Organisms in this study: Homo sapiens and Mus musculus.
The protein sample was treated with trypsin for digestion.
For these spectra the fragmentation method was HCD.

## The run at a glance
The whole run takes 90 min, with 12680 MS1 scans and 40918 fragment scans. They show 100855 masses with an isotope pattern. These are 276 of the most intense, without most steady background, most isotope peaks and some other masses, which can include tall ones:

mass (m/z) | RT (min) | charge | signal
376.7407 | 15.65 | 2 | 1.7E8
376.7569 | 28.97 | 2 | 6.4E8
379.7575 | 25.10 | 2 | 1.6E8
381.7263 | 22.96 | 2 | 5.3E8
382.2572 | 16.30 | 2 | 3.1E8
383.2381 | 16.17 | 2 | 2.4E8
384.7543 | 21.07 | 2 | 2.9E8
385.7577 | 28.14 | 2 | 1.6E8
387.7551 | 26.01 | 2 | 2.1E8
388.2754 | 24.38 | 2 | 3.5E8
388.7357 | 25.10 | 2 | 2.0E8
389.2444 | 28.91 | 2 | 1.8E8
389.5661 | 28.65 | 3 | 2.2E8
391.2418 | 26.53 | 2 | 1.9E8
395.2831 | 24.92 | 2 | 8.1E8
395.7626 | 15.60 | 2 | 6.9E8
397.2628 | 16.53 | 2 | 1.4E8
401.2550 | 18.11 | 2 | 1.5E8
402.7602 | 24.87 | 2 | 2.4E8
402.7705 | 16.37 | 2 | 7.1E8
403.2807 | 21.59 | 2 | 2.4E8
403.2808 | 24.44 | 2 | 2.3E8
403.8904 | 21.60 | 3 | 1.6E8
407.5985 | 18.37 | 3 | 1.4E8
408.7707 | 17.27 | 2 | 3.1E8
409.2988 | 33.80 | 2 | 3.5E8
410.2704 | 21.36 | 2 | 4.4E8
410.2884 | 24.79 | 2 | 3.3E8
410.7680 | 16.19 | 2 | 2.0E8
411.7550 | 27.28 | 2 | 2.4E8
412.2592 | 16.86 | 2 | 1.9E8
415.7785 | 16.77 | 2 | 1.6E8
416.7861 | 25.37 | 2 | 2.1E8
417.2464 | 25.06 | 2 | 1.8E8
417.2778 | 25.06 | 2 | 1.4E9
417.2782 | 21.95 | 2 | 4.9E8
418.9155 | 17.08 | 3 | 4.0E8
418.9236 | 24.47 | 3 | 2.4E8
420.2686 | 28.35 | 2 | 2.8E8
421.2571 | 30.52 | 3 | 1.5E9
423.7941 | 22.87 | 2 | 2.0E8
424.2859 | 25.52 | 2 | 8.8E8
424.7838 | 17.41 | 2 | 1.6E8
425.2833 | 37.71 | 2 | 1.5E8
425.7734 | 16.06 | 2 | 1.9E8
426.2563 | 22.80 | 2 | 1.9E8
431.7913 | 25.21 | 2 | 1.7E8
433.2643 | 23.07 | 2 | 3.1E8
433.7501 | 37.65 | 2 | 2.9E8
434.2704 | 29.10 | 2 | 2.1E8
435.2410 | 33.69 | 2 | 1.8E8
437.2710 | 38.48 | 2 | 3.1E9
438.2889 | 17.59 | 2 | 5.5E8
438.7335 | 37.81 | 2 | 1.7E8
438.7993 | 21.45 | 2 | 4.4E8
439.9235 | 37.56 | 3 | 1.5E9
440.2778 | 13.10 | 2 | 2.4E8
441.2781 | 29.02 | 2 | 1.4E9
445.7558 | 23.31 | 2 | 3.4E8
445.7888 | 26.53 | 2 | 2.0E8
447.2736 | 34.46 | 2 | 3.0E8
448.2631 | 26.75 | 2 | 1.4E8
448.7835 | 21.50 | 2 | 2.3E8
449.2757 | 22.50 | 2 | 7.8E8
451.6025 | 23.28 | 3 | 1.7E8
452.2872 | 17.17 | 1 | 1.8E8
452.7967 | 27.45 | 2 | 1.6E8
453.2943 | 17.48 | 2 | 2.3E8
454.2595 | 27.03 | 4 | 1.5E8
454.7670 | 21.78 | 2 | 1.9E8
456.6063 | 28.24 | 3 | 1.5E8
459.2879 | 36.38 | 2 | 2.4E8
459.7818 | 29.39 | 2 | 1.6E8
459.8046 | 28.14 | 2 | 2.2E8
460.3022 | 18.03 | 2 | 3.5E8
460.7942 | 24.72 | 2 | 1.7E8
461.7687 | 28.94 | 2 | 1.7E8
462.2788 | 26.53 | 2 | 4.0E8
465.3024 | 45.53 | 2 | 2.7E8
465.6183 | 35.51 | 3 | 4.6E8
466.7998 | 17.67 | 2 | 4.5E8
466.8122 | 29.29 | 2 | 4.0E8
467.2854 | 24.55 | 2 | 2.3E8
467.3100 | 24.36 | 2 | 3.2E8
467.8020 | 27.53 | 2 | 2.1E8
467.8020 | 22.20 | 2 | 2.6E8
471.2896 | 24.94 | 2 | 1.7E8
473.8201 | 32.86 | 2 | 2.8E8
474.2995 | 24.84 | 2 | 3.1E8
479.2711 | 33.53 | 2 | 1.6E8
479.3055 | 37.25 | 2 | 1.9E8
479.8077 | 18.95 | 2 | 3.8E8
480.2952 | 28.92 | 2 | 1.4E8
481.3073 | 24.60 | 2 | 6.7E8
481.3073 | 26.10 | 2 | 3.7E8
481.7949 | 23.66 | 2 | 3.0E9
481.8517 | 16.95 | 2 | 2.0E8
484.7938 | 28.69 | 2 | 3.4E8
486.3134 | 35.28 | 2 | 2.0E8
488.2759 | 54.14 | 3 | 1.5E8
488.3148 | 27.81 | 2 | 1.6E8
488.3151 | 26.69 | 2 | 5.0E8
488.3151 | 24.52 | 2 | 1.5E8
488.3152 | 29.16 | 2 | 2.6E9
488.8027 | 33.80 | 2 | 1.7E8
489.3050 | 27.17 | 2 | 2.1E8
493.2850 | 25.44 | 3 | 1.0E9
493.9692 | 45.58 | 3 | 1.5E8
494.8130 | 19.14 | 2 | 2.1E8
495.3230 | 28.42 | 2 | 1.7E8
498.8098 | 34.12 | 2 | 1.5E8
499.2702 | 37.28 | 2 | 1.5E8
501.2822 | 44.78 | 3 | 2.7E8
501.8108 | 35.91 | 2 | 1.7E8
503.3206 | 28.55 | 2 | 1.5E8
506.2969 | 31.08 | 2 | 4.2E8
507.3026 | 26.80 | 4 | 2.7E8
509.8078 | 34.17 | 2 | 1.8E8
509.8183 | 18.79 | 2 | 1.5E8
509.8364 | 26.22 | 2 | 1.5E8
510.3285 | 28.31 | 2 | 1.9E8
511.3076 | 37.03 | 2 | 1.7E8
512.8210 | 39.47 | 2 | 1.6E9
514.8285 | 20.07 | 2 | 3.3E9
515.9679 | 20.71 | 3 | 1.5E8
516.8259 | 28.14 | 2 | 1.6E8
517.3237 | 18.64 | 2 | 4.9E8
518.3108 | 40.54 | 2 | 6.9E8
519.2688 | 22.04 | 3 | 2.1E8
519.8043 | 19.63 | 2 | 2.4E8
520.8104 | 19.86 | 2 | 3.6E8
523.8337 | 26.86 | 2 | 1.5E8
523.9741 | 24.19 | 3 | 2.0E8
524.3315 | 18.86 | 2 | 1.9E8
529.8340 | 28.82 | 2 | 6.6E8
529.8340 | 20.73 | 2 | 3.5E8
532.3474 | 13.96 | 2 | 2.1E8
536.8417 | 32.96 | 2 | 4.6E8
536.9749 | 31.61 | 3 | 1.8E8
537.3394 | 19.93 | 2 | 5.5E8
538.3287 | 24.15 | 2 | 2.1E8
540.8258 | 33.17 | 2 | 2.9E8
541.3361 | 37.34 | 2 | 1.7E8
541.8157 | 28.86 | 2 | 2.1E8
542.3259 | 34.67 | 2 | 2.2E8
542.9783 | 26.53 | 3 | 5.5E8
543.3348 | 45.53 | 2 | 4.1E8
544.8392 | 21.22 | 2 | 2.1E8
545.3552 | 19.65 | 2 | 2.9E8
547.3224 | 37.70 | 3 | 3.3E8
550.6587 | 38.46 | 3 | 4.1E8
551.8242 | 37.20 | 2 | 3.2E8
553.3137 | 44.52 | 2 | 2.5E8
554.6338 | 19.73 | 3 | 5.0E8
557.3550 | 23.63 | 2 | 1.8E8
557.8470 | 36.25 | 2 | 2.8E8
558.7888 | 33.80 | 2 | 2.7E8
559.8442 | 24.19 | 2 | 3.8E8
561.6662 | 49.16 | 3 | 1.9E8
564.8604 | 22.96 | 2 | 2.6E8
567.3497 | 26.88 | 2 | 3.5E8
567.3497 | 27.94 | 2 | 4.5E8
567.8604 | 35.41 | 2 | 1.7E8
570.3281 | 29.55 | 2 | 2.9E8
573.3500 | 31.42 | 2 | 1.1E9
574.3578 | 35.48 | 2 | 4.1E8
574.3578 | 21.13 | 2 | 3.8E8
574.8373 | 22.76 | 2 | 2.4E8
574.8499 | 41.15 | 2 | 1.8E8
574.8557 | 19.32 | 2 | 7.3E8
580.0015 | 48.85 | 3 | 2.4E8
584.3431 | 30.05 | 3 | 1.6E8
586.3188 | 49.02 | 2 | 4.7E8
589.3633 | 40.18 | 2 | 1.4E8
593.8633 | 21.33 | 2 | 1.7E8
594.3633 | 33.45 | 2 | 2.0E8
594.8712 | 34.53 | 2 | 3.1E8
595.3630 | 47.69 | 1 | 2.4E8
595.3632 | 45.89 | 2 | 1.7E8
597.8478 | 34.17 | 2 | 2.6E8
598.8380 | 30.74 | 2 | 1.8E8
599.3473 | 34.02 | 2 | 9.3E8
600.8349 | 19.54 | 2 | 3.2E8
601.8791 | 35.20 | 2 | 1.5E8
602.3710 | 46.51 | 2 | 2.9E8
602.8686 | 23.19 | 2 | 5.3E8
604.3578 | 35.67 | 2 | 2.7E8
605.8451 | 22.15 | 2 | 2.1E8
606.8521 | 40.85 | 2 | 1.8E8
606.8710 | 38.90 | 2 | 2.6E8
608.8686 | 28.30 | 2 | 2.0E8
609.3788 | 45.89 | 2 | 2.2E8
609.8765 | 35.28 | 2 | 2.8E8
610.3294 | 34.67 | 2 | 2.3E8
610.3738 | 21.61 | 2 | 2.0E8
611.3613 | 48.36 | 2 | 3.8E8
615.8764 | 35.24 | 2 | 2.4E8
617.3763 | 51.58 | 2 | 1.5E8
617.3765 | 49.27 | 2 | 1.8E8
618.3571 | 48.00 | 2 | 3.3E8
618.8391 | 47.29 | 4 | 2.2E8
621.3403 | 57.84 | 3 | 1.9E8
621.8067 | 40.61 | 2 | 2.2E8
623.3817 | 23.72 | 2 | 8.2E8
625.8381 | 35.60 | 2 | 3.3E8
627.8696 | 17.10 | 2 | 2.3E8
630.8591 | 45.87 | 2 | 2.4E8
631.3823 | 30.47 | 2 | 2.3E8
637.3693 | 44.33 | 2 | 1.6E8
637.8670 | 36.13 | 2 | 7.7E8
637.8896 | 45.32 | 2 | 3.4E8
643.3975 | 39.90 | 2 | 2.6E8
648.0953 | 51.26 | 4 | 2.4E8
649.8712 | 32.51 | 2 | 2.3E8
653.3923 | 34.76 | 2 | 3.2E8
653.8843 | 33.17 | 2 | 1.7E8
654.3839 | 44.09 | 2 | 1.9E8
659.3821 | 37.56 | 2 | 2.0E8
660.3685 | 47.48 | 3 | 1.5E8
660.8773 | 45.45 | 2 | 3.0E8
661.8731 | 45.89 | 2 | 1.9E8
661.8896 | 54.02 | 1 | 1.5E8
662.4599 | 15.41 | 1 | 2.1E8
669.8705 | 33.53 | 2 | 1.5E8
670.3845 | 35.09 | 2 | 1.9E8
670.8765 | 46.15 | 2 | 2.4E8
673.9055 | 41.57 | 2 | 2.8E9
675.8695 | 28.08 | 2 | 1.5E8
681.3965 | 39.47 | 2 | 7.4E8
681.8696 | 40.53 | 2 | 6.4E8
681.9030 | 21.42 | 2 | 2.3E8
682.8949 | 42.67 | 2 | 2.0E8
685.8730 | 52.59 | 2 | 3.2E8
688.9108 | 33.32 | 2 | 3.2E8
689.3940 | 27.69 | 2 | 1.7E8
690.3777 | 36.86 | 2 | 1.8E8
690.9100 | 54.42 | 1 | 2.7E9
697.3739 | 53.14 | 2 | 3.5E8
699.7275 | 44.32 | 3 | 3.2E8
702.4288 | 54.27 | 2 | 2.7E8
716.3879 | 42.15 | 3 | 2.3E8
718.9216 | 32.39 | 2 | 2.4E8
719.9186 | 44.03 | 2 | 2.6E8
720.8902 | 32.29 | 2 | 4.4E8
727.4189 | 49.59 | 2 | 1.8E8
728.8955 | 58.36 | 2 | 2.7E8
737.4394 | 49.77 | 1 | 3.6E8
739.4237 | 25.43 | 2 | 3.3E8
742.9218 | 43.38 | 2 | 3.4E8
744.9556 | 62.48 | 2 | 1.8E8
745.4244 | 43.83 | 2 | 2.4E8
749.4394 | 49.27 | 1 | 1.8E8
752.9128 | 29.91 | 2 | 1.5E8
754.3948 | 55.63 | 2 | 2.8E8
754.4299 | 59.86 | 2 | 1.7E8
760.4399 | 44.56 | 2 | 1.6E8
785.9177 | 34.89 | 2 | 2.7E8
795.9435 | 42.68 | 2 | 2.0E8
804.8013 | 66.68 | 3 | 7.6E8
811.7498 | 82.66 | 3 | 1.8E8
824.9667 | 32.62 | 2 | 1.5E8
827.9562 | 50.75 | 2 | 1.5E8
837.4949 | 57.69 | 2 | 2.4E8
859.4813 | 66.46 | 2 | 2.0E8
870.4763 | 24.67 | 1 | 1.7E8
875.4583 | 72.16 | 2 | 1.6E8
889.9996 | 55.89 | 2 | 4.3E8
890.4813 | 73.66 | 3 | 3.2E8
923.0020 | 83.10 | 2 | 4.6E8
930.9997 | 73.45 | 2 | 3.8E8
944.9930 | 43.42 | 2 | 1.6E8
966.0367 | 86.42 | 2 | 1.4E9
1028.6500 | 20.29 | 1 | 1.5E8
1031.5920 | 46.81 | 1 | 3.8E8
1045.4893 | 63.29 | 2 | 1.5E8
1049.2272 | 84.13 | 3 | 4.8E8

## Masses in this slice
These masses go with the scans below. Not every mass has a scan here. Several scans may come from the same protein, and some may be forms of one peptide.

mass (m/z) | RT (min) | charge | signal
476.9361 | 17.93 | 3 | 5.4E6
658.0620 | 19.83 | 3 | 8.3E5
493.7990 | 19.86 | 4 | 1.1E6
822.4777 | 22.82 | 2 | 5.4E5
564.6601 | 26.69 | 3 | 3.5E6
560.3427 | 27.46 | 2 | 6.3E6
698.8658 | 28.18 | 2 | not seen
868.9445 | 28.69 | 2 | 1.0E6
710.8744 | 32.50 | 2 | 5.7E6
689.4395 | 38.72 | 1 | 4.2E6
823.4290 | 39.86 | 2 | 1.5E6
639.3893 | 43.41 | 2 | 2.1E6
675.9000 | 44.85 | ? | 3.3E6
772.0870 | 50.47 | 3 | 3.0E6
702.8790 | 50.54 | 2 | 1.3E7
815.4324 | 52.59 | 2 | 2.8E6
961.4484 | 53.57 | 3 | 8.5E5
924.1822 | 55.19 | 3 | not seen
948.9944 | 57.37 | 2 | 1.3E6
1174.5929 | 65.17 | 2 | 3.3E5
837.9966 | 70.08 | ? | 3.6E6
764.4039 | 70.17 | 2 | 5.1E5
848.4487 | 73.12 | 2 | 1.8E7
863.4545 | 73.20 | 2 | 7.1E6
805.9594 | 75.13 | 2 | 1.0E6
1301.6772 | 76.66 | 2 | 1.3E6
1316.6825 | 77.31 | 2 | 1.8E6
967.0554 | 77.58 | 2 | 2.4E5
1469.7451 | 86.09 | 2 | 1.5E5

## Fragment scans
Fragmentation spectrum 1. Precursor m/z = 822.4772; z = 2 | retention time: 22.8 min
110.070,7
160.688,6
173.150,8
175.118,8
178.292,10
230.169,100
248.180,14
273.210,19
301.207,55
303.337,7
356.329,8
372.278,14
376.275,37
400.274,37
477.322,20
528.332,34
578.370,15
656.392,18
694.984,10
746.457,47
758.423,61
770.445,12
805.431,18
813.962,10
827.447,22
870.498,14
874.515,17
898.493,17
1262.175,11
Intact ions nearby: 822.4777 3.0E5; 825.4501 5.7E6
Best match: [TMT6plex]-AVQQNGAPATTK[TMT6plex]
Match confidence: very high, 99%
Fragment annotation: {"230.17": "intact tag", "273.21": "a1", "301.21": "b1", "372.28": "a2", "376.28": "y1", "400.27": "b2", "477.32": "y2", "528.33": "b3", "578.37": "y3", "656.39": "b4", "746.46": "y5", "813.96": "p-NH3++", "870.50": "a7", "874.52": "y7", "898.49": "b7"}

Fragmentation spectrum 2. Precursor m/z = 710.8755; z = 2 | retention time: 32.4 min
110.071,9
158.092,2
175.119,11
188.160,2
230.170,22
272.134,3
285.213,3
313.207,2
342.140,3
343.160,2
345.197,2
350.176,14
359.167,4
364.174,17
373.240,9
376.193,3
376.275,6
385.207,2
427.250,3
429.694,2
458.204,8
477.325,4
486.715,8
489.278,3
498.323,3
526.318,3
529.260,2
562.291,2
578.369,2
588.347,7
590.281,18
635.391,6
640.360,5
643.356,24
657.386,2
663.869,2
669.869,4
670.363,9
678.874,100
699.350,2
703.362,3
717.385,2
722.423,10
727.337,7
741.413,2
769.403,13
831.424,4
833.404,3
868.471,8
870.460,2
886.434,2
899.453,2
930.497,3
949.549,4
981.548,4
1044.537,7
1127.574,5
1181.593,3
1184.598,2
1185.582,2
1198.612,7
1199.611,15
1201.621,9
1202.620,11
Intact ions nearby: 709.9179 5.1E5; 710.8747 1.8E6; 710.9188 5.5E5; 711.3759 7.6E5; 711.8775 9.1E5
Best match: [TMT6plex]-M[Oxidation]NVNEVISNR
Match confidence: high, 90%
Fragment annotation: {"158.09": "y1-NH3", "175.12": "y1", "230.17": "intact tag", "272.13": "y2-NH3", "359.17": "y3-NH3", "376.19": "y3", "427.25": "b2-CH4SO", "489.28": "y4", "526.32": "b3-CH4SO", "588.35": "y5", "640.36": "b4-CH4SO", "678.87": "p-CH4SO++", "717.39": "y6", "769.40": "b5-CH4SO", "831.42": "y7", "833.40": "b5", "868.47": "b6-CH4SO", "930.50": "y8", "981.55": "b7-CH4SO", "1044.54": "y9"}

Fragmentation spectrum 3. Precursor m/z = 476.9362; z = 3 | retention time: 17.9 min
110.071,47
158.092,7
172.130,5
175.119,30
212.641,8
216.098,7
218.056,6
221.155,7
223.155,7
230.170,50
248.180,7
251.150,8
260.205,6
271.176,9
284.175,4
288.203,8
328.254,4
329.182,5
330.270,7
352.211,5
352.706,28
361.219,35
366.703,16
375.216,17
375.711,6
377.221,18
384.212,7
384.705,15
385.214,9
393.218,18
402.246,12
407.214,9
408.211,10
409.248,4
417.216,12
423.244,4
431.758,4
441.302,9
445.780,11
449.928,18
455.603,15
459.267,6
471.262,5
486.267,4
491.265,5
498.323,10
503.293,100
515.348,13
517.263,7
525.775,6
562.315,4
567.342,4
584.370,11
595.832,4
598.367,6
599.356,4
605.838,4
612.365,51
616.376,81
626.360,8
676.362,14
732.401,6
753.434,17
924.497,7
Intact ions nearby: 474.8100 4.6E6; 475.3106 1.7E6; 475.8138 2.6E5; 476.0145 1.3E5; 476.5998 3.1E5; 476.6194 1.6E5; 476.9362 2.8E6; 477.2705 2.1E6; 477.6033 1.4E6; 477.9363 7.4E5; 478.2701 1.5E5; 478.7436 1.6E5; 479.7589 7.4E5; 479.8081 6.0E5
Best match: K[TMT6plex]M[Oxidation]GNHLTNLR
Match confidence: moderate, 65%
Alternative assignments: [TMT6plex]-KM[Oxidation]GNHLTNLR - very low, 30%
The fragments leave the site open.
Fragment annotation under the best match: {"110.07": "imm(H)", "158.09": "y1-NH3", "175.12": "y1", "216.10": "int. TN", "223.16": "int. HL-CO", "230.17": "intact tag", "251.15": "int. HL", "271.18": "y2-NH3", "288.20": "y2", "329.18": "int. LTN", "330.27": "a1", "377.22": "y6++", "385.21": "y3-NH3", "402.25": "y3", "407.21": "b5++", "441.30": "b2-CH4SO", "455.60": "p-CH4SO+++", "471.26": "p-NH3+++", "486.27": "y4-NH3", "498.32": "b3-CH4SO", "503.29": "y4", "562.32": "b3", "598.37": "y5-H2O", "612.37": "b4-CH4SO", "616.38": "y5", "676.36": "b4", "753.43": "y6", "924.50": "y8"}

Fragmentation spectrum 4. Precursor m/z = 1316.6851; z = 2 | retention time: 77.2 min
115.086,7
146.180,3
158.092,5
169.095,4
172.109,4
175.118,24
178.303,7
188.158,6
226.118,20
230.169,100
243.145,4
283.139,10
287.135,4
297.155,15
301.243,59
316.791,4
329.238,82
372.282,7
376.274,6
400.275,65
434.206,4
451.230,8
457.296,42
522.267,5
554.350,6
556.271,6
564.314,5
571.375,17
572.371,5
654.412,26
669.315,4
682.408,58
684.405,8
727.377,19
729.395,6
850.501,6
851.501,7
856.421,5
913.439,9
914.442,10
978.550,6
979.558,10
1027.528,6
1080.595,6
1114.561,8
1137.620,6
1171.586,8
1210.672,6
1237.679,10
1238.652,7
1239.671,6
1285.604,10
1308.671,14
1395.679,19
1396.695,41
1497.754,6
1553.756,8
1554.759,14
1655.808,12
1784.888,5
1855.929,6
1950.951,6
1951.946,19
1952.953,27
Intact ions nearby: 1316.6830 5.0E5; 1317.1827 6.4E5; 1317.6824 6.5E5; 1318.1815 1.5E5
Best match: [TMT6plex]-VAGPQPAQTGTPQGSLGEYLFER
Match confidence: very high, 99%
Fragment annotation: {"158.09": "y1-NH3", "169.10": "int. PA", "175.12": "y1", "226.12": "int. PQ", "230.17": "intact tag", "283.14": "int. GPQ", "287.14": "y2-NH3", "297.16": "int. QPA", "301.24": "a1", "329.24": "b1", "372.28": "a2", "400.28": "b2", "434.21": "y3-NH3", "451.23": "y3", "457.30": "b3", "522.27": "int. PQPAQ", "554.35": "b4", "556.27": "int. PAQTGT", "564.31": "y4", "654.41": "a5", "682.41": "b5", "727.38": "y5", "850.50": "b7", "856.42": "y6", "913.44": "y7", "914.44": "y7 13C", "978.55": "b8", "1237.68": "b11", "1395.68": "y12", "1553.76": "y14", "1554.76": "y14 13C", "1950.95": "y18"}

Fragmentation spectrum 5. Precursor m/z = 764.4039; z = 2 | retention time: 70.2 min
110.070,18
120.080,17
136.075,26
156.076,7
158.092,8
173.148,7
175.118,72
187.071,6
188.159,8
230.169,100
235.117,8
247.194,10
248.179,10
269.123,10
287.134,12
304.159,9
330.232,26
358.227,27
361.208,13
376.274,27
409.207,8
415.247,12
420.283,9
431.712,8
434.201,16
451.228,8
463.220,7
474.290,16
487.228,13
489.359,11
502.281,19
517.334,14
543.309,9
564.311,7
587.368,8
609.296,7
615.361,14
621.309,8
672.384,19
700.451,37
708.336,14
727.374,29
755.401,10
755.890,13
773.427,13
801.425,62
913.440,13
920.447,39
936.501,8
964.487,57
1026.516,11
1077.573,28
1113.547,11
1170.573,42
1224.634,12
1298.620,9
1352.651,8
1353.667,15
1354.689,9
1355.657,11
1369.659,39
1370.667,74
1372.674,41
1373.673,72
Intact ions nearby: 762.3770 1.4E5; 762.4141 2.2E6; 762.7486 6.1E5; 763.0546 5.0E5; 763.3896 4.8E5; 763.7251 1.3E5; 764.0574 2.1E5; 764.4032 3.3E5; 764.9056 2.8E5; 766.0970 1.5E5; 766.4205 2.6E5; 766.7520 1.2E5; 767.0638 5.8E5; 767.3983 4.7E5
Relative to scan 4, the neutral mass is about 1104.56 Da lighter. Shared peaks include that scan's y1, y3, y4, y5 and y7.
Best match: [TMT6plex]-QGSLGEYLFER
Match confidence: very high, 99%
Fragment annotation: {"120.08": "imm(F)", "136.08": "imm(Y)", "158.09": "y1-NH3", "175.12": "y1", "187.07": "int. GE", "230.17": "intact tag", "287.13": "y2-NH3", "304.16": "y2", "330.23": "a1", "358.23": "b1", "415.25": "b2", "434.20": "y3-NH3", "451.23": "y3", "474.29": "a3", "502.28": "b3", "564.31": "y4", "587.37": "a4", "615.36": "b4", "672.38": "b5", "727.37": "y5", "755.40": "p-H2O++", "755.89": "p-NH3++", "773.43": "a6", "801.43": "b6", "913.44": "y7", "964.49": "b7", "1026.52": "y8", "1077.57": "b8", "1113.55": "y9", "1170.57": "y10", "1224.63": "b9", "1353.67": "b10"}

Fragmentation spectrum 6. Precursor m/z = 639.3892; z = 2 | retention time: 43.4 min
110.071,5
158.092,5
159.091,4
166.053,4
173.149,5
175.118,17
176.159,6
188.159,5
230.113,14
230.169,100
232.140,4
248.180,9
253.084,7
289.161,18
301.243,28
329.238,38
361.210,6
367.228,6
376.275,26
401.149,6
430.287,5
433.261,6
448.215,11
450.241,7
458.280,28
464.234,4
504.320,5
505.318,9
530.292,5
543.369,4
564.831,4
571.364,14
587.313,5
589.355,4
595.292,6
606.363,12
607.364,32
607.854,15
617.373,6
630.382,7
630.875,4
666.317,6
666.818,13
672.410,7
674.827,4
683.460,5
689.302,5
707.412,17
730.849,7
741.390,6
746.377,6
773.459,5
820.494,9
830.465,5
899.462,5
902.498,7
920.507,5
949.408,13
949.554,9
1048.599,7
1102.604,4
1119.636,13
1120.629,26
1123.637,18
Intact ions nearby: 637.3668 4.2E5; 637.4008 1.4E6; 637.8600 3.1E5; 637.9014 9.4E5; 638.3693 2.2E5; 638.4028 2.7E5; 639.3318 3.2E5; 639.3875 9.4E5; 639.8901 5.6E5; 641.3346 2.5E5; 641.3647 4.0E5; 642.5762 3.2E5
Best match: [TMT6plex]-VEITTEK[TMT6plex]
Match confidence: high, 95%
Fragment annotation: {"230.17": "intact tag", "301.24": "a1", "329.24": "b1", "376.28": "y1", "430.29": "a2", "458.28": "b2", "505.32": "y2", "543.37": "a3", "571.36": "b3", "606.36": "y3", "630.38": "p-H2O++", "630.88": "p-NH3++", "672.41": "b4", "707.41": "y4", "773.46": "b5", "820.49": "y5", "902.50": "b6"}

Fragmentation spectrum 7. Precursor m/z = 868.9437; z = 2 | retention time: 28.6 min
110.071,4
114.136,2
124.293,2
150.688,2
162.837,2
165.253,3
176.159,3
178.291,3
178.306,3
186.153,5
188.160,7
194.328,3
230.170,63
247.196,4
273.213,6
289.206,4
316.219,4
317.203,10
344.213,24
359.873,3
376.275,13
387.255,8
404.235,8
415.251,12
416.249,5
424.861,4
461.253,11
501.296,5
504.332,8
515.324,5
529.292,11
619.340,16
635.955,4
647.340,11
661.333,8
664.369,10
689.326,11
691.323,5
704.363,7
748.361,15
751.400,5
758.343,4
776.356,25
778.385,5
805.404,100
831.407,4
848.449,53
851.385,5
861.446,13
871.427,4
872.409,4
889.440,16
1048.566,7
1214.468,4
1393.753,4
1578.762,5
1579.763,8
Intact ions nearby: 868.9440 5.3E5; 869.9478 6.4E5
Best match: [TMT6plex]-NANC[Carbamidomethyl]SLPSC[Carbamidomethyl]QK[TMT6plex]
Match confidence: very high, 99%
Fragment annotation: {"230.17": "intact tag", "316.22": "a1", "344.21": "b1", "376.28": "y1", "387.26": "a2", "415.25": "b2", "501.30": "a3", "504.33": "y2", "529.29": "b3", "647.34": "y3-NH3", "661.33": "a4", "664.37": "y3", "689.33": "b4", "748.36": "a5", "751.40": "y4", "758.34": "b5-H2O", "776.36": "b5", "848.45": "y5", "861.45": "a6", "871.43": "b6-H2O", "872.41": "b6-NH3", "889.44": "b6", "1048.57": "y7"}

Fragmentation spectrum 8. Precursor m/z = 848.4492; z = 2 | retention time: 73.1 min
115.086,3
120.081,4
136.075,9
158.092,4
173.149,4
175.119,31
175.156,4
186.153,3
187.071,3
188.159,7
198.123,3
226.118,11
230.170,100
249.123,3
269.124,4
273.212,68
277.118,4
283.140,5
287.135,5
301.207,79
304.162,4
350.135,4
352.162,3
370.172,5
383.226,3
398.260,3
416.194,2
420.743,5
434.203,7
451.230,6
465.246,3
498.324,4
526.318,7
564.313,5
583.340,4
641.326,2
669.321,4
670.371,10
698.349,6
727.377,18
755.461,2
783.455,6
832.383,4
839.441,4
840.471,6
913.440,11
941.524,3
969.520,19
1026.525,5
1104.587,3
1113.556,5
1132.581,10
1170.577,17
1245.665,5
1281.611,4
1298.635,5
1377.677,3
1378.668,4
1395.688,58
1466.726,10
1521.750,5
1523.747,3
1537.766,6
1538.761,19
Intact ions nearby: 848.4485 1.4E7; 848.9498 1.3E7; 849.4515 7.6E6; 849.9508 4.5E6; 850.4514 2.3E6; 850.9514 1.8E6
Relative to scan 5, this peptide measures about 168.09 Da heavier. Recurring here: scan 5's y2, y3, y4, y5, y7, y8, y9 and y10. Shifted by that mass: that scan's b1 to 526.32 (b3 here), b2 to 583.34 (b4 here), b3 to 670.37 (b5 here), b4 to 783.46 (b6 here), b5 to 840.47 (b7 here).
Best match: [TMT6plex]-APQGSLGEYLFER
Match confidence: very high, 99%
Fragment annotation: {"120.08": "imm(F)", "136.08": "imm(Y)", "158.09": "y1-NH3", "175.12": "y1", "187.07": "int. GE", "198.12": "int. PQ-CO", "226.12": "int. PQ", "230.17": "intact tag", "249.12": "int. FE-CO", "273.21": "a1", "277.12": "int. FE", "283.14": "int. PQG", "287.14": "y2-NH3", "301.21": "b1", "304.16": "y2", "350.14": "int. GEY", "370.17": "int. PQGS", "398.26": "b2", "434.20": "y3-NH3", "451.23": "y3", "498.32": "a3", "526.32": "b3", "564.31": "y4", "583.34": "b4", "670.37": "b5", "698.35": "y12++", "727.38": "y5", "755.46": "a6", "783.46": "b6", "839.44": "p-H2O++", "840.47": "b7", "913.44": "y7", "941.52": "a8", "969.52": "b8", "1026.53": "y8", "1104.59": "a9", "1113.56": "y9", "1132.58": "b9", "1170.58": "y10", "1245.67": "b10", "1281.61": "y11-NH3", "1298.64": "y11", "1377.68": "y12-H2O", "1378.67": "y12-NH3", "1395.69": "y12"}

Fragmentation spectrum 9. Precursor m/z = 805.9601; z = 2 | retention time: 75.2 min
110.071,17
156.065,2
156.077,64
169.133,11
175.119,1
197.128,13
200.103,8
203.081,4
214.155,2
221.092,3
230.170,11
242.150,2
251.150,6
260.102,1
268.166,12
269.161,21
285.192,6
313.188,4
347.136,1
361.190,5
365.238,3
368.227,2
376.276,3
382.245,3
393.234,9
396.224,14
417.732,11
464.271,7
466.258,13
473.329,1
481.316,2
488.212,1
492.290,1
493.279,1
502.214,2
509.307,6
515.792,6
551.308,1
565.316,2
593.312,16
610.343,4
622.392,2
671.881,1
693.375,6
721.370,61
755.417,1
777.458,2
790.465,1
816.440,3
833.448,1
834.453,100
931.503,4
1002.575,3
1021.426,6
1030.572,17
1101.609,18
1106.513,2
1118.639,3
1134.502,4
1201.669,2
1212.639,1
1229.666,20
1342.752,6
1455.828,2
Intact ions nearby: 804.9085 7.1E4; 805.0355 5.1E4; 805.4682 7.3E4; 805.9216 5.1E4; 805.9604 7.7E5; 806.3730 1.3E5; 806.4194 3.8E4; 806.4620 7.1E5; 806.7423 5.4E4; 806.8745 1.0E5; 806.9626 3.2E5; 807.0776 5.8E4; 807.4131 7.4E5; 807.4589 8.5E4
Best match: [TMT6plex]-YAEQLPVAQIIH
Match confidence: very high, 99%
Fragment annotation: {"110.07": "imm(H)", "156.08": "y1", "169.13": "int. PV-CO", "197.13": "int. PV", "200.10": "int. AQ", "214.16": "int. QL-CO", "230.17": "intact tag", "242.15": "int. QL", "251.15": "y2-H2O", "268.17": "int. PVA", "269.16": "y2", "313.19": "int. AQI", "365.24": "a1", "382.25": "y3", "393.23": "b1", "396.22": "int. PVAQ", "464.27": "b2", "492.29": "y4-H2O", "493.28": "y4-NH3", "509.31": "int. PVAQI", "565.32": "a3", "593.31": "b3", "622.39": "int. PVAQII", "693.38": "a4", "721.37": "b4", "777.46": "y7", "816.44": "b5-H2O", "834.45": "b5", "931.50": "b6", "1002.58": "a7", "1030.57": "b7", "1101.61": "b8", "1201.67": "y11-NH3", "1212.64": "b9-NH3", "1229.67": "b9", "1342.75": "b10", "1455.83": "b11"}

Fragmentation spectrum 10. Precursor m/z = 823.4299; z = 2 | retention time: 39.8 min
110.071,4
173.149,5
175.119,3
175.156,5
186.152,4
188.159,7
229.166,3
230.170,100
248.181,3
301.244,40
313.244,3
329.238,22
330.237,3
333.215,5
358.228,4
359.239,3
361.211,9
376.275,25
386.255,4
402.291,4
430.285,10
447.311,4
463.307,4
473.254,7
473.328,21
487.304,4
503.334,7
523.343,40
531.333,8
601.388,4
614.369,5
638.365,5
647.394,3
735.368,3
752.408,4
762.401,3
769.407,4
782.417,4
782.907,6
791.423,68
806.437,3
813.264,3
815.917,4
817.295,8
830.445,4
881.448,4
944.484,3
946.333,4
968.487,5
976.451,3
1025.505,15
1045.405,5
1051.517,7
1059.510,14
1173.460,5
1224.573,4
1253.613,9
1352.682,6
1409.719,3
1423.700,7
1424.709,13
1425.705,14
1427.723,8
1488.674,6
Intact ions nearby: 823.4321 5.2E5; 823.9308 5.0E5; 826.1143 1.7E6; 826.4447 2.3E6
Best match: [TMT6plex]-VTTM[Oxidation]SENDFK[TMT6plex]
Match confidence: very high, 99%
Fragment annotation: {"230.17": "intact tag", "301.24": "a1", "329.24": "b1", "376.28": "y1", "402.29": "a2", "430.29": "b2", "503.33": "a3", "523.34": "y2", "531.33": "b3", "614.37": "b4-CH4SO", "638.37": "y3", "752.41": "y4", "791.42": "p-CH4SO++", "830.45": "b6-CH4SO", "881.45": "y5", "944.48": "b7-CH4SO", "968.49": "y6", "1051.52": "y7-CH4SO", "1059.51": "b8-CH4SO", "1253.61": "y9-CH4SO"}

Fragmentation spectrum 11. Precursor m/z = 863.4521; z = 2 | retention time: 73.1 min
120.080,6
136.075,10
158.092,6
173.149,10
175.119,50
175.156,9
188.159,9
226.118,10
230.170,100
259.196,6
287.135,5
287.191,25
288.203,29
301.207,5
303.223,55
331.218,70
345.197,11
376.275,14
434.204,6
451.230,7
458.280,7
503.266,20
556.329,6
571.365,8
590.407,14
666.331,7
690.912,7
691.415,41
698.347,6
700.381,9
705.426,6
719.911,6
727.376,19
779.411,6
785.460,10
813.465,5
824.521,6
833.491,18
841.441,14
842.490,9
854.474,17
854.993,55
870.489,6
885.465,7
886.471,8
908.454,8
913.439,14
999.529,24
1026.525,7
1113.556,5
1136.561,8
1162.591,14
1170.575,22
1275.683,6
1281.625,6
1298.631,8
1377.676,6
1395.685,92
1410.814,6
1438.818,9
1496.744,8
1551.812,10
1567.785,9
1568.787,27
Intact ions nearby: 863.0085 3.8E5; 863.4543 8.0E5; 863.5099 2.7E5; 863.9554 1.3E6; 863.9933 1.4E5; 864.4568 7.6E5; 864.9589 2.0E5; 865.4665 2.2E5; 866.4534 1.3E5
Relative to scan 5, the neutral mass is about 198.10 Da heavier. Shared peaks include that scan's y1, y3, y5, y7, y8, y9 and y10. Moved by the same mass: that scan's b1 to 556.33 (b3 here), b3 to 700.38 (b5 here), b4 to 813.47 (b6 here), b5 to 870.49 (b7 here), b6 to 999.53 (b8 here).
Best match: [TMT6plex]-TPQGSLGEYLFER
Match confidence: very high, 99%
Fragment annotation: {"120.08": "imm(F)", "136.08": "imm(Y)", "158.09": "y1-NH3", "175.12": "y1", "226.12": "int. PQ", "230.17": "intact tag", "287.14": "y2-NH3", "303.22": "a1", "331.22": "b1", "434.20": "y3-NH3", "451.23": "y3", "556.33": "b3", "698.35": "y12++", "700.38": "b5", "727.38": "y5", "813.47": "b6", "842.49": "a7", "870.49": "b7", "913.44": "y7", "999.53": "b8", "1026.53": "y8", "1113.56": "y9", "1162.59": "b9", "1170.58": "y10", "1275.68": "b10", "1298.63": "y11", "1377.68": "y12-H2O", "1395.69": "y12"}

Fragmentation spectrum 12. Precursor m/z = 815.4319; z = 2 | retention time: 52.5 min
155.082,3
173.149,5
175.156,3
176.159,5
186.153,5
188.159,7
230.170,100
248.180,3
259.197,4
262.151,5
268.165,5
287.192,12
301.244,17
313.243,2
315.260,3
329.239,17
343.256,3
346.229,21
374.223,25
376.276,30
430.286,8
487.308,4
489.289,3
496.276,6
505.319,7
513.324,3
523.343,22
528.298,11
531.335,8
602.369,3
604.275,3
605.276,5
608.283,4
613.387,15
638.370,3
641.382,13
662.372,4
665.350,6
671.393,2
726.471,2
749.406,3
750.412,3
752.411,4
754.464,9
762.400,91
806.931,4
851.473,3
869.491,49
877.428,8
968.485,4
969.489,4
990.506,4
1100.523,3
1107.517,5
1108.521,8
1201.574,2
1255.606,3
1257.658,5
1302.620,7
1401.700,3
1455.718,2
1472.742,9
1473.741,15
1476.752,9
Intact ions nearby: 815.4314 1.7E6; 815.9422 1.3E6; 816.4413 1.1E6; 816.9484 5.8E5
Against scan 10, this peptide measures about 16.00 Da lighter. Shared peaks include that scan's b1, b2, b3, y1, y2, y3, y4 and y6.
Best match: [TMT6plex]-VTTMSENDFK[TMT6plex]
Match confidence: very high, 99%
Fragment annotation: {"230.17": "intact tag", "301.24": "a1", "329.24": "b1", "376.28": "y1", "430.29": "b2", "513.32": "b3-H2O", "523.34": "y2", "531.34": "b3", "638.37": "y3", "662.37": "b4", "749.41": "b5", "752.41": "y4", "968.49": "y6", "969.49": "y6 13C", "1107.52": "b8"}
Probably mixed in: [TMT6plex]-GSPGLLDPC[Carbamidomethyl]EK[TMT6plex] [z=2] - b2 374.22, y2 505.32, b4 528.30, b5 641.38, y3 665.35, b6 754.46, y4 762.40, b7 869.49, y5 877.43, y6 990.51

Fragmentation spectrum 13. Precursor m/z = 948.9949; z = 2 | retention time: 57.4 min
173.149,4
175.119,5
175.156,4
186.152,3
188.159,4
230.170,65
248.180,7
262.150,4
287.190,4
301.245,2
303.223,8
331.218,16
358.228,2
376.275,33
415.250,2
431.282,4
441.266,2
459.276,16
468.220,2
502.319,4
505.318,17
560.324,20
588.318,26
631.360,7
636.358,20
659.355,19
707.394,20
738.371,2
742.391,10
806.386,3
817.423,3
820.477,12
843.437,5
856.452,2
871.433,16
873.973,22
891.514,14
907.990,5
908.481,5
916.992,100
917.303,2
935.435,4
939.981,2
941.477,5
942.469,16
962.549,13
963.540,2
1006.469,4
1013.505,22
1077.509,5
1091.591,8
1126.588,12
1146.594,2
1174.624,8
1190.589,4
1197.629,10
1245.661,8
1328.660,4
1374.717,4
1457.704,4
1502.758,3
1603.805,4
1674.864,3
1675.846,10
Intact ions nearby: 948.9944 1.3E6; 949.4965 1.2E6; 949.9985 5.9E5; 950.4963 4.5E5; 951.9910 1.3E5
Best match: [TMT6plex]-TQEAM[Oxidation]EAALAMEK[TMT6plex]
Match confidence: very high, 99%
Fragment annotation: {"230.17": "intact tag", "303.22": "a1", "331.22": "b1", "376.28": "y1", "431.28": "a2", "441.27": "b2-H2O", "459.28": "b2", "505.32": "y2", "560.32": "a3", "588.32": "b3", "631.36": "a4", "636.36": "y3", "659.36": "b4", "707.39": "y4", "742.39": "b5-CH4SO", "806.39": "b5", "820.48": "y5", "871.43": "b6-CH4SO", "891.51": "y6", "916.99": "p-CH4SO++", "935.44": "b6", "939.98": "p-H2O++", "942.47": "b7-CH4SO", "962.55": "y7", "1006.47": "b7", "1013.51": "b8-CH4SO", "1077.51": "b8", "1091.59": "y8", "1126.59": "b9-CH4SO", "1174.62": "y9-CH4SO", "1190.59": "b9", "1197.63": "b10-CH4SO", "1245.66": "y10-CH4SO", "1328.66": "b11-CH4SO", "1374.72": "y11-CH4SO", "1457.70": "b12-CH4SO"}

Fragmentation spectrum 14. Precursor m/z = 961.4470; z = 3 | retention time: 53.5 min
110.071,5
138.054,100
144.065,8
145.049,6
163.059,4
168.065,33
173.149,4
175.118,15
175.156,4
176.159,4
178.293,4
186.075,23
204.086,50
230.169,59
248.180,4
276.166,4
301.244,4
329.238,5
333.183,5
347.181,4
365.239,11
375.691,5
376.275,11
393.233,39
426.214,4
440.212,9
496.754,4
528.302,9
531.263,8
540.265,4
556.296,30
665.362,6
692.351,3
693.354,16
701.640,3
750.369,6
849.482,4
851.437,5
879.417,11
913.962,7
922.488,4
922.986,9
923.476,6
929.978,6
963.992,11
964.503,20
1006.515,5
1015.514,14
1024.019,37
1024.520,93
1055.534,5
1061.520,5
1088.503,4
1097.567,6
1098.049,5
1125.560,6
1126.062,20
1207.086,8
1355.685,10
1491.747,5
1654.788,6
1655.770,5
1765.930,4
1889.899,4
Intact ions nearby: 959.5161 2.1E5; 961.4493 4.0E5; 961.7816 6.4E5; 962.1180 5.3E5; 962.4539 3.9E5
Best match: [TMT6plex]-YYHGELSYLNVTR plus an N-glycan near 1038 Da; its composition is open
Match confidence: high, 90%
Fragment annotation: {"110.07": "imm(H)", "138.05": "ox HexNAc fragment", "144.07": "ox HexNAc fragment", "168.07": "ox HexNAc-2H2O", "175.12": "y1", "186.08": "ox HexNAc-H2O", "204.09": "ox HexNAc", "230.17": "intact tag", "276.17": "y2", "347.18": "b3++", "365.24": "a1", "375.69": "b4++", "393.23": "b1", "440.21": "b5++", "496.75": "b6++", "528.30": "a2", "531.26": "b7-H2O++", "540.27": "b7++", "556.30": "b2", "665.36": "a3", "693.35": "b3", "750.37": "b4", "879.42": "b5", "1024.02": "Y1++", "1061.52": "b7-H2O", "1125.56": "Y2++", "1355.69": "b9"}

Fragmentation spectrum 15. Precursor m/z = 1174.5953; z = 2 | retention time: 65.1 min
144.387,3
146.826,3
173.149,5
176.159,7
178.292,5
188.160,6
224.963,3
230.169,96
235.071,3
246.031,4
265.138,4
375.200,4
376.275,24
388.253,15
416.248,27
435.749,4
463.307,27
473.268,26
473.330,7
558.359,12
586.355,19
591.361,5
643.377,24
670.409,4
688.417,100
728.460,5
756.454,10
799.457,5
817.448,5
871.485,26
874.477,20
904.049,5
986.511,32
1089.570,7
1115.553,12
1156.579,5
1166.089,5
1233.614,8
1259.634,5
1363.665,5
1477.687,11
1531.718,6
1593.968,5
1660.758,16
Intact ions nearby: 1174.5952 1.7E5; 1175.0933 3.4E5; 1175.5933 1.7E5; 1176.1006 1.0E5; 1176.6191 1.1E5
Best match: [TMT6plex]-WGLGLDDEGSSQGEPQSK[TMT6plex]
Match confidence: very high, 99%
Fragment annotation: {"230.17": "intact tag", "376.28": "y1", "388.25": "a1", "416.25": "b1", "463.31": "y2", "473.27": "b2", "558.36": "a3", "586.36": "b3", "591.36": "y3", "643.38": "b4", "670.41": "y4-H2O", "688.42": "y4", "728.46": "a5", "756.45": "b5", "799.46": "y5-H2O", "817.45": "y5", "871.49": "b6", "874.48": "y6", "986.51": "b7", "1089.57": "y8", "1115.55": "b8", "1166.09": "p-NH3++", "1233.61": "y10", "1477.69": "y12", "1531.72": "b13", "1660.76": "b14"}

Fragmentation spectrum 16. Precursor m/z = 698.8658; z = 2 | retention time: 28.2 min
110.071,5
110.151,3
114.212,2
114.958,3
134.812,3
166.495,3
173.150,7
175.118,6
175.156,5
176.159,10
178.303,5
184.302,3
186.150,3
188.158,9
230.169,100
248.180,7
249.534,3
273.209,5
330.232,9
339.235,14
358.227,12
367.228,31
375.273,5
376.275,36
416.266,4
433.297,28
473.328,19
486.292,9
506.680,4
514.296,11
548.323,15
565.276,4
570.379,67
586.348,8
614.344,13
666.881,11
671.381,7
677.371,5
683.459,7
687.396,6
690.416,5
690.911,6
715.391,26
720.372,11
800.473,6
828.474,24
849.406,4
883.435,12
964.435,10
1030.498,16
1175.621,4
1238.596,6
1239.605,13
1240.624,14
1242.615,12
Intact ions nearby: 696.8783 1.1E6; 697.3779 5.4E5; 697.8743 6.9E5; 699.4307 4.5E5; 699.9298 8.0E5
Best match: [TMT6plex]-HFYGDDGK[TMT6plex]
Match confidence: very high, 99%
Fragment annotation: {"110.07": "imm(H)", "230.17": "intact tag", "339.24": "a1", "367.23": "b1", "376.28": "y1", "416.27": "y2-NH3", "433.30": "y2", "514.30": "b2", "548.32": "y3", "720.37": "y5", "849.41": "b5", "883.44": "y6", "964.44": "b6", "1030.50": "y7"}

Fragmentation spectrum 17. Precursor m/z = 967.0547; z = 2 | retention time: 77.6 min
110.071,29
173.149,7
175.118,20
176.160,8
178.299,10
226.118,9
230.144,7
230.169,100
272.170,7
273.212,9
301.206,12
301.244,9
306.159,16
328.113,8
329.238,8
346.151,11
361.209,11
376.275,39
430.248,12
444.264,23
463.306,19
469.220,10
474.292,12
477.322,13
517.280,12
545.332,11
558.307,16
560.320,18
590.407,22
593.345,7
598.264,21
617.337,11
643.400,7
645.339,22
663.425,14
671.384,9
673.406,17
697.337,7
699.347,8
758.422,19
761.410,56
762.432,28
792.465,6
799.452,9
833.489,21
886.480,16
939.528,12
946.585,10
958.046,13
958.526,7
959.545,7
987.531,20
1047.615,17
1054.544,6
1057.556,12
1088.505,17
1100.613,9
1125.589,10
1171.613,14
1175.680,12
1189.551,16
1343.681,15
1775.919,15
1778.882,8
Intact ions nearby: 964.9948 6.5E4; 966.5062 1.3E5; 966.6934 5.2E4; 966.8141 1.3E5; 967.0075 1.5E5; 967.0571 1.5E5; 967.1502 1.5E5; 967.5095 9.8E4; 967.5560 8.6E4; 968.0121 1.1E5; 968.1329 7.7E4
Best match: [TMT6plex]-AESQLQTIAGDLTK[TMT6plex]
Match confidence: very high, 99%
Fragment annotation: {"230.17": "intact tag", "273.21": "a1", "301.21": "b1", "376.28": "y1", "430.25": "b2", "477.32": "y2", "517.28": "b3", "590.41": "y3", "645.34": "b4", "758.42": "b5", "833.49": "y6", "886.48": "b6", "958.05": "p-H2O++", "987.53": "b7", "1047.62": "y8", "1100.61": "b8", "1175.68": "y9"}
Probably mixed in: [TMT6plex]-MIATDPDDTHAYNVADFESLSK[TMT6plex] [z=3] - y2 463.31, b2 474.29, b3 545.33, y4 663.43, y5 792.47, y6 939.53, b8 1088.51, y8 1125.59, b9 1189.55

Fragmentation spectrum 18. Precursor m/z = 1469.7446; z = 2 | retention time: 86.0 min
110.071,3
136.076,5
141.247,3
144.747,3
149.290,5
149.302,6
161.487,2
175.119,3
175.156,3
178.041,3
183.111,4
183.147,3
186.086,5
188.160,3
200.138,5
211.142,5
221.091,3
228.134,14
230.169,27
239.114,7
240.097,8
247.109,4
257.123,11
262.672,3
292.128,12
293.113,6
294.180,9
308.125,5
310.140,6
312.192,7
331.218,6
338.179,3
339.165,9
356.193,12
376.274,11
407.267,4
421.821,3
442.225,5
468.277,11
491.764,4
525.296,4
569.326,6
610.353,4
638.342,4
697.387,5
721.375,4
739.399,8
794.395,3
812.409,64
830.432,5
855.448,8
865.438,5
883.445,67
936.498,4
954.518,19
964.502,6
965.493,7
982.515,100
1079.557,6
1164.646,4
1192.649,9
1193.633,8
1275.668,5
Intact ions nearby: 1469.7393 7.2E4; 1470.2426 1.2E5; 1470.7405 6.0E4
Best match: [TMT6plex]-THTQDAVPLTLGQEFSGYVQQVQY
Match confidence: high, 90%
Fragment annotation: {"110.07": "imm(H)", "136.08": "imm(Y)", "183.15": "int. PL-CO", "186.09": "int. GQ", "200.14": "int. VQ-CO", "211.14": "int. PL", "221.09": "int. GY", "228.13": "int. VQ", "230.17": "intact tag", "239.11": "int. HT", "257.12": "int. QQ", "292.13": "y2-H2O", "293.11": "y2-NH3", "294.18": "int. PLT-H2O", "308.13": "int. SGY", "310.14": "y2", "312.19": "int. PLT", "331.22": "b1", "356.19": "int. VQQ", "468.28": "b2", "569.33": "b3", "610.35": "int. PLTLGQ", "697.39": "b4", "794.40": "b5-H2O", "812.41": "b5", "855.45": "a6", "865.44": "b6-H2O", "883.45": "b6", "954.52": "a7", "964.50": "b7-H2O", "965.49": "b7-NH3", "982.52": "b7", "1079.56": "b8", "1192.65": "b9"}

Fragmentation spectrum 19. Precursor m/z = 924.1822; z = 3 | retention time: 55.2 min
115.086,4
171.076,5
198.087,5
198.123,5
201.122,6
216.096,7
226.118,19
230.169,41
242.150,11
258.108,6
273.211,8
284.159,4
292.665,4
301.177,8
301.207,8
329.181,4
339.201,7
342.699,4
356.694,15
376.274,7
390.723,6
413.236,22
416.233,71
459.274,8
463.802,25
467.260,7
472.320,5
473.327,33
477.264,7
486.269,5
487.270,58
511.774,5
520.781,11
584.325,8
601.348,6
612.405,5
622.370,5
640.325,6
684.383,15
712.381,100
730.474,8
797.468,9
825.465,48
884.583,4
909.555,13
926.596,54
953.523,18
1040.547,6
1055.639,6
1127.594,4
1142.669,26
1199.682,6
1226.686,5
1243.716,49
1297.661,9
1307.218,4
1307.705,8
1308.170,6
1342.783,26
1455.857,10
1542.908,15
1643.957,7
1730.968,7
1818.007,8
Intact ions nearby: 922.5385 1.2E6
Best match: [TMT6plex]-ADAPQIQSSTSLVTSEPVTRPK[TMT6plex]
Match confidence: very high, 99%
Fragment annotation: {"198.09": "int. QS-H2O", "198.12": "int. PQ-CO", "201.12": "int. SL", "216.10": "int. QS", "226.12": "int. PQ", "230.17": "intact tag", "242.15": "int. QI", "273.21": "a1", "301.21": "b1", "329.18": "int. IQS", "339.20": "int. PQI", "376.27": "y1", "416.23": "b2", "459.27": "a3", "463.80": "y6++", "467.26": "int. PQIQ", "473.33": "y2", "487.27": "b3", "584.33": "b4", "612.41": "y3-NH3", "622.37": "y9++", "684.38": "a5", "712.38": "b5", "730.47": "y4", "797.47": "a6", "825.47": "b6", "926.60": "y6", "953.52": "b7", "1040.55": "b8", "1055.64": "y7", "1127.59": "b9", "1142.67": "y8", "1226.69": "y9-NH3", "1243.72": "y9", "1297.66": "b11-H2O", "1342.78": "y10", "1455.86": "y11", "1542.91": "y12", "1643.96": "y13", "1730.97": "y14", "1818.01": "y15"}

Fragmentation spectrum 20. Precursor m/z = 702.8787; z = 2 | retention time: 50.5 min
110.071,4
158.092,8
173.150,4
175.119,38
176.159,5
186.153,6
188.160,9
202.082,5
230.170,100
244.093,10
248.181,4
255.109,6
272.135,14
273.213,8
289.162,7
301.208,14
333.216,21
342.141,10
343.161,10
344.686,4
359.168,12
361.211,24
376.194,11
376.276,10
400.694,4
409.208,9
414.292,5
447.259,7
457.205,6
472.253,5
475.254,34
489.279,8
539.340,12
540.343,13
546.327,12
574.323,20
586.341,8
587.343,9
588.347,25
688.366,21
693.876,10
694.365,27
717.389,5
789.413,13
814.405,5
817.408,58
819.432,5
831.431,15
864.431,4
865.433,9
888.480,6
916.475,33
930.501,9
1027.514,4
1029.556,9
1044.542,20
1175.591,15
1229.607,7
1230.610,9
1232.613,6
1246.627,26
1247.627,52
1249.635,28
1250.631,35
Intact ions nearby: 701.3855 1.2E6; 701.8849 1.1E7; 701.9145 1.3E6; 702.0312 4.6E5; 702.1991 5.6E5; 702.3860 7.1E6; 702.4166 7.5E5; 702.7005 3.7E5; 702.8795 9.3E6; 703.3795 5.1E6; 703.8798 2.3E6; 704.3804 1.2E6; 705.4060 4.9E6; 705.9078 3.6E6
Against scan 2, the neutral mass is about 15.99 Da lighter. Shared peaks include that scan's y1, y3, y4, y5, y6, y7, y8 and y9. Moved by the same mass: scan 2's b5 to 817.41.
Best match: [TMT6plex]-MNVNEVISNR
Match confidence: very high, 99%
Fragment annotation: {"158.09": "y1-NH3", "175.12": "y1", "202.08": "int. SN", "230.17": "intact tag", "244.09": "int. NE", "272.14": "y2-NH3", "289.16": "y2", "333.22": "a1", "343.16": "int. VNE", "359.17": "y3-NH3", "361.21": "b1", "376.19": "y3", "447.26": "a2", "457.21": "int. NVNE", "472.25": "y4-NH3", "475.25": "b2", "489.28": "y4", "546.33": "a3", "574.32": "b3", "588.35": "y5", "688.37": "b4", "693.88": "p-H2O++", "694.37": "p-NH3++", "717.39": "y6", "789.41": "a5", "814.41": "y7-NH3", "817.41": "b5", "831.43": "y7", "888.48": "a6", "916.48": "b6", "930.50": "y8", "1027.51": "y9-NH3", "1029.56": "b7", "1044.54": "y9"}

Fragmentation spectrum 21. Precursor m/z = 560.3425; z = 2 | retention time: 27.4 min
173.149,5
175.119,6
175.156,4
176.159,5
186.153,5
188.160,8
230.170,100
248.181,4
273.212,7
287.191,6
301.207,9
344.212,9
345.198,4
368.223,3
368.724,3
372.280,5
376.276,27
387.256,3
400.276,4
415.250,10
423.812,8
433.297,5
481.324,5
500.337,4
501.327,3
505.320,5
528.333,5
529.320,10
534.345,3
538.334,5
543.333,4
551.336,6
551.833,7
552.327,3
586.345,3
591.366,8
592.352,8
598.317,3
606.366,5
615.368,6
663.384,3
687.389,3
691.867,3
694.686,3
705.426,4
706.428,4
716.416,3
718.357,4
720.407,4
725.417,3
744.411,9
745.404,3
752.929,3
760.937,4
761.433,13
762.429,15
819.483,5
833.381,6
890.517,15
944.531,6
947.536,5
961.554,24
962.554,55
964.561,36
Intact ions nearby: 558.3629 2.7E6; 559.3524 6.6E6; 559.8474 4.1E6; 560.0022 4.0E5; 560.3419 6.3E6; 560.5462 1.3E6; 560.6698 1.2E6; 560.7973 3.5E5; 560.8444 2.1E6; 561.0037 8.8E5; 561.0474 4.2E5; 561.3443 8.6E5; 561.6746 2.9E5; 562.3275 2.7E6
Best match: [TMT6plex]-GLEGTGK[TMT6plex]
Match confidence: very high, 98%
Fragment annotation: {"230.17": "intact tag", "287.19": "b1", "372.28": "a2", "376.28": "y1", "400.28": "b2", "433.30": "y2", "501.33": "a3", "529.32": "b3", "534.35": "y3", "551.34": "p-H2O++", "551.83": "p-NH3++", "586.35": "b4", "591.37": "y4", "687.39": "b5", "716.42": "a6", "720.41": "y5", "744.41": "b6"}

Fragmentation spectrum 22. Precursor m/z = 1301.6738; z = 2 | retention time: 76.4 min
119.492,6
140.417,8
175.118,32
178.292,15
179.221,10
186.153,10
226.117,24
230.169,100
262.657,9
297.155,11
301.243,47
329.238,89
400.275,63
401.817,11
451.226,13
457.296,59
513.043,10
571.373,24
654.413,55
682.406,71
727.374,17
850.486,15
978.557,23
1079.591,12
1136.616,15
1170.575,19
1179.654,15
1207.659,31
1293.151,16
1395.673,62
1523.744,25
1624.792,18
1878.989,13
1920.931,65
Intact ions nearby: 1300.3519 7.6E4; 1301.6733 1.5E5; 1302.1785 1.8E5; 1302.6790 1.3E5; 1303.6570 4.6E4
Against scan 8, the neutral mass is about 906.45 Da heavier. Shared peaks include that scan's y1, y3, y5, y10 and y12. Shifted by that mass: scan 8's b1 to 1207.66 (b11 here).
Best match: [TMT6plex]-VAGPQPAQTGAPQGSLGEYLFER
Match confidence: very high, 99%
Fragment annotation: {"175.12": "y1", "226.12": "int. PQ", "230.17": "intact tag", "297.16": "int. QPA", "301.24": "a1", "329.24": "b1", "400.28": "b2", "451.23": "y3", "457.30": "b3", "654.41": "a5", "682.41": "b5", "727.37": "y5", "850.49": "b7", "978.56": "b8", "1079.59": "b9", "1136.62": "b10", "1170.58": "y10", "1207.66": "b11", "1293.15": "p-NH3++", "1395.67": "y12", "1523.74": "y14", "1624.79": "y15", "1920.93": "y18"}

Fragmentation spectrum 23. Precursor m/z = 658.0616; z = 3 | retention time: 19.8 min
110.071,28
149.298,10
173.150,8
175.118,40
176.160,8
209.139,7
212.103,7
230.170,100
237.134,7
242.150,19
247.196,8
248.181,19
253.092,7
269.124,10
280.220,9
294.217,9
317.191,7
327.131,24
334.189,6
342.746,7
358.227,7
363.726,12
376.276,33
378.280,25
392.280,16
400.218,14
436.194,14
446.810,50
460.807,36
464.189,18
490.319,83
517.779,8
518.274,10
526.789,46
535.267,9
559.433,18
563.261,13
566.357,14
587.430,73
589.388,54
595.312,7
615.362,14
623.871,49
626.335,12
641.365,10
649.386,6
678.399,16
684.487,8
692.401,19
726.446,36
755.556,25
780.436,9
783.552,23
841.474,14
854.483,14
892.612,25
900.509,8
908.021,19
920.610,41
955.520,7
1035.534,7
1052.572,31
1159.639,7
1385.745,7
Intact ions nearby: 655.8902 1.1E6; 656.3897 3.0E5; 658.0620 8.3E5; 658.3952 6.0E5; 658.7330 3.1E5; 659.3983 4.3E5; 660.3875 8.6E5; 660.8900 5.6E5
Best match: [TMT6plex]-K[TMT6plex]PVHPNDHVNK[TMT6plex]
Match confidence: very high, 99%
Fragment annotation: {"110.07": "imm(H)", "209.14": "int. VH-CO", "212.10": "int. PN", "230.17": "intact tag", "237.13": "int. VH", "253.09": "int. DH", "294.22": "b1++", "327.13": "int. PND", "334.19": "int. PVH", "342.75": "b2++", "363.73": "y4++", "376.28": "y1", "392.28": "b3++", "460.81": "b4++", "464.19": "int. HPND", "490.32": "y2", "517.78": "y7-H2O++", "518.27": "y7-NH3++", "526.79": "y7++", "559.43": "a1", "563.26": "int. PNDHV", "566.36": "b6++", "587.43": "b1", "589.39": "y3", "595.31": "y8++", "615.36": "b7-NH3++", "623.87": "b7++", "684.49": "b2", "692.40": "b8++", "726.45": "y4", "755.56": "a3", "783.55": "b3", "841.47": "y5", "892.61": "a4", "920.61": "b4", "955.52": "y6", "1035.53": "y7-NH3", "1052.57": "y7", "1385.75": "y10"}

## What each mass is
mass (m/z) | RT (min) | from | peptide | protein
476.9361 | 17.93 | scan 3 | K[TMT6plex]M[Oxidation]GNHLTNLR (site uncertain) | Ftl1
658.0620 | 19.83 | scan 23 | [TMT6plex]-K[TMT6plex]PVHPNDHVNK[TMT6plex] | Fh
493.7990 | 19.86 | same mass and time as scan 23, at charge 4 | [TMT6plex]-K[TMT6plex]PVHPNDHVNK[TMT6plex] | Fh
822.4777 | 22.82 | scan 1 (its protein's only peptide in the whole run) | [TMT6plex]-AVQQNGAPATTK[TMT6plex] | Elovl1 (rests on one peptide)
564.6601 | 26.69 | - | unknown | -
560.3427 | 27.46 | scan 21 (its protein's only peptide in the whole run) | [TMT6plex]-GLEGTGK[TMT6plex] | Chlsn (rests on one peptide)
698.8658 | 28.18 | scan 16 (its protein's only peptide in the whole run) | [TMT6plex]-HFYGDDGK[TMT6plex] | Pign (rests on one peptide)
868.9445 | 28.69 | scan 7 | [TMT6plex]-NANC[Carbamidomethyl]SLPSC[Carbamidomethyl]QK[TMT6plex] | Crebbp (or a close relative)
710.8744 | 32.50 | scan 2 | [TMT6plex]-M[Oxidation]NVNEVISNR | Fh
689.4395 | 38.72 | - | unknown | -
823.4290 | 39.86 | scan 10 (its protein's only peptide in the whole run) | [TMT6plex]-VTTM[Oxidation]SENDFK[TMT6plex] | Jam2 (rests on one peptide)
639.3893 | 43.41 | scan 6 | [TMT6plex]-VEITTEK[TMT6plex] | Pigk
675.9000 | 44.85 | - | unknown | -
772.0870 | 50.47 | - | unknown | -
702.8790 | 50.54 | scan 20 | [TMT6plex]-MNVNEVISNR | Fh
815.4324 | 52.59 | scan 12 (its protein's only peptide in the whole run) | [TMT6plex]-VTTMSENDFK[TMT6plex] | Jam2 (rests on one peptide)
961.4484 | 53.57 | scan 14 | [TMT6plex]-YYHGELSYLNVTR, glycosylated (about 1038 Da of glycan, composition uncertain) | Ctsd
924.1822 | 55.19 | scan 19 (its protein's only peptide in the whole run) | [TMT6plex]-ADAPQIQSSTSLVTSEPVTRPK[TMT6plex] | Fv1 (rests on one peptide)
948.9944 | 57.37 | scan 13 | [TMT6plex]-TQEAM[Oxidation]EAALAMEK[TMT6plex] | Ftl1
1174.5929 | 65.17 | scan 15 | [TMT6plex]-WGLGLDDEGSSQGEPQSK[TMT6plex] | Crebbp
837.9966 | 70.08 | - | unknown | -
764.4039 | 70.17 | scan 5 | [TMT6plex]-QGSLGEYLFER | Ftl1
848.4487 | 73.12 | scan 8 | [TMT6plex]-APQGSLGEYLFER | Ftl1
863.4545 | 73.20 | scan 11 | [TMT6plex]-TPQGSLGEYLFER | a variant or close relative of Ftl1
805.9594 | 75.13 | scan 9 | [TMT6plex]-YAEQLPVAQIIH | Pigk
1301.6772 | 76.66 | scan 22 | [TMT6plex]-VAGPQPAQTGAPQGSLGEYLFER | Ftl1
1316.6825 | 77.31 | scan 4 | [TMT6plex]-VAGPQPAQTGTPQGSLGEYLFER | a variant or close relative of Ftl1
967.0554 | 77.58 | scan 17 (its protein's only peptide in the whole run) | [TMT6plex]-AESQLQTIAGDLTK[TMT6plex] | Aff3 (rests on one peptide)
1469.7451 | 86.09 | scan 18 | [TMT6plex]-THTQDAVPLTLGQEFSGYVQQVQY | Fh

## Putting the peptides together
- Scans 2, 18, 20 and 23: 3 peptides of Fumarate hydratase, mitochondrial (Fh, P97807). These scans cover residues 148-157, 170-180 and 231-254 of its 507 residues.
- Scans 3, 4, 5, 8, 11, 13 and 22: 7 peptides of Ferritin light chain 1 (Ftl1, P29391) or of its close relatives.
- Scans 6 and 9: 2 peptides of GPI-anchor transamidase (Pigk, Q9CXY9). These scans cover residues 310-316 and 345-356 of its 395 residues.
- Scans 7 and 15: 2 peptides of Histone lysine acetyltransferase CREBBP (Crebbp, P45481). These scans cover residues 1746-1763 and 1788-1798 of its 2441 residues. 1 of the peptides could also come from a close relative.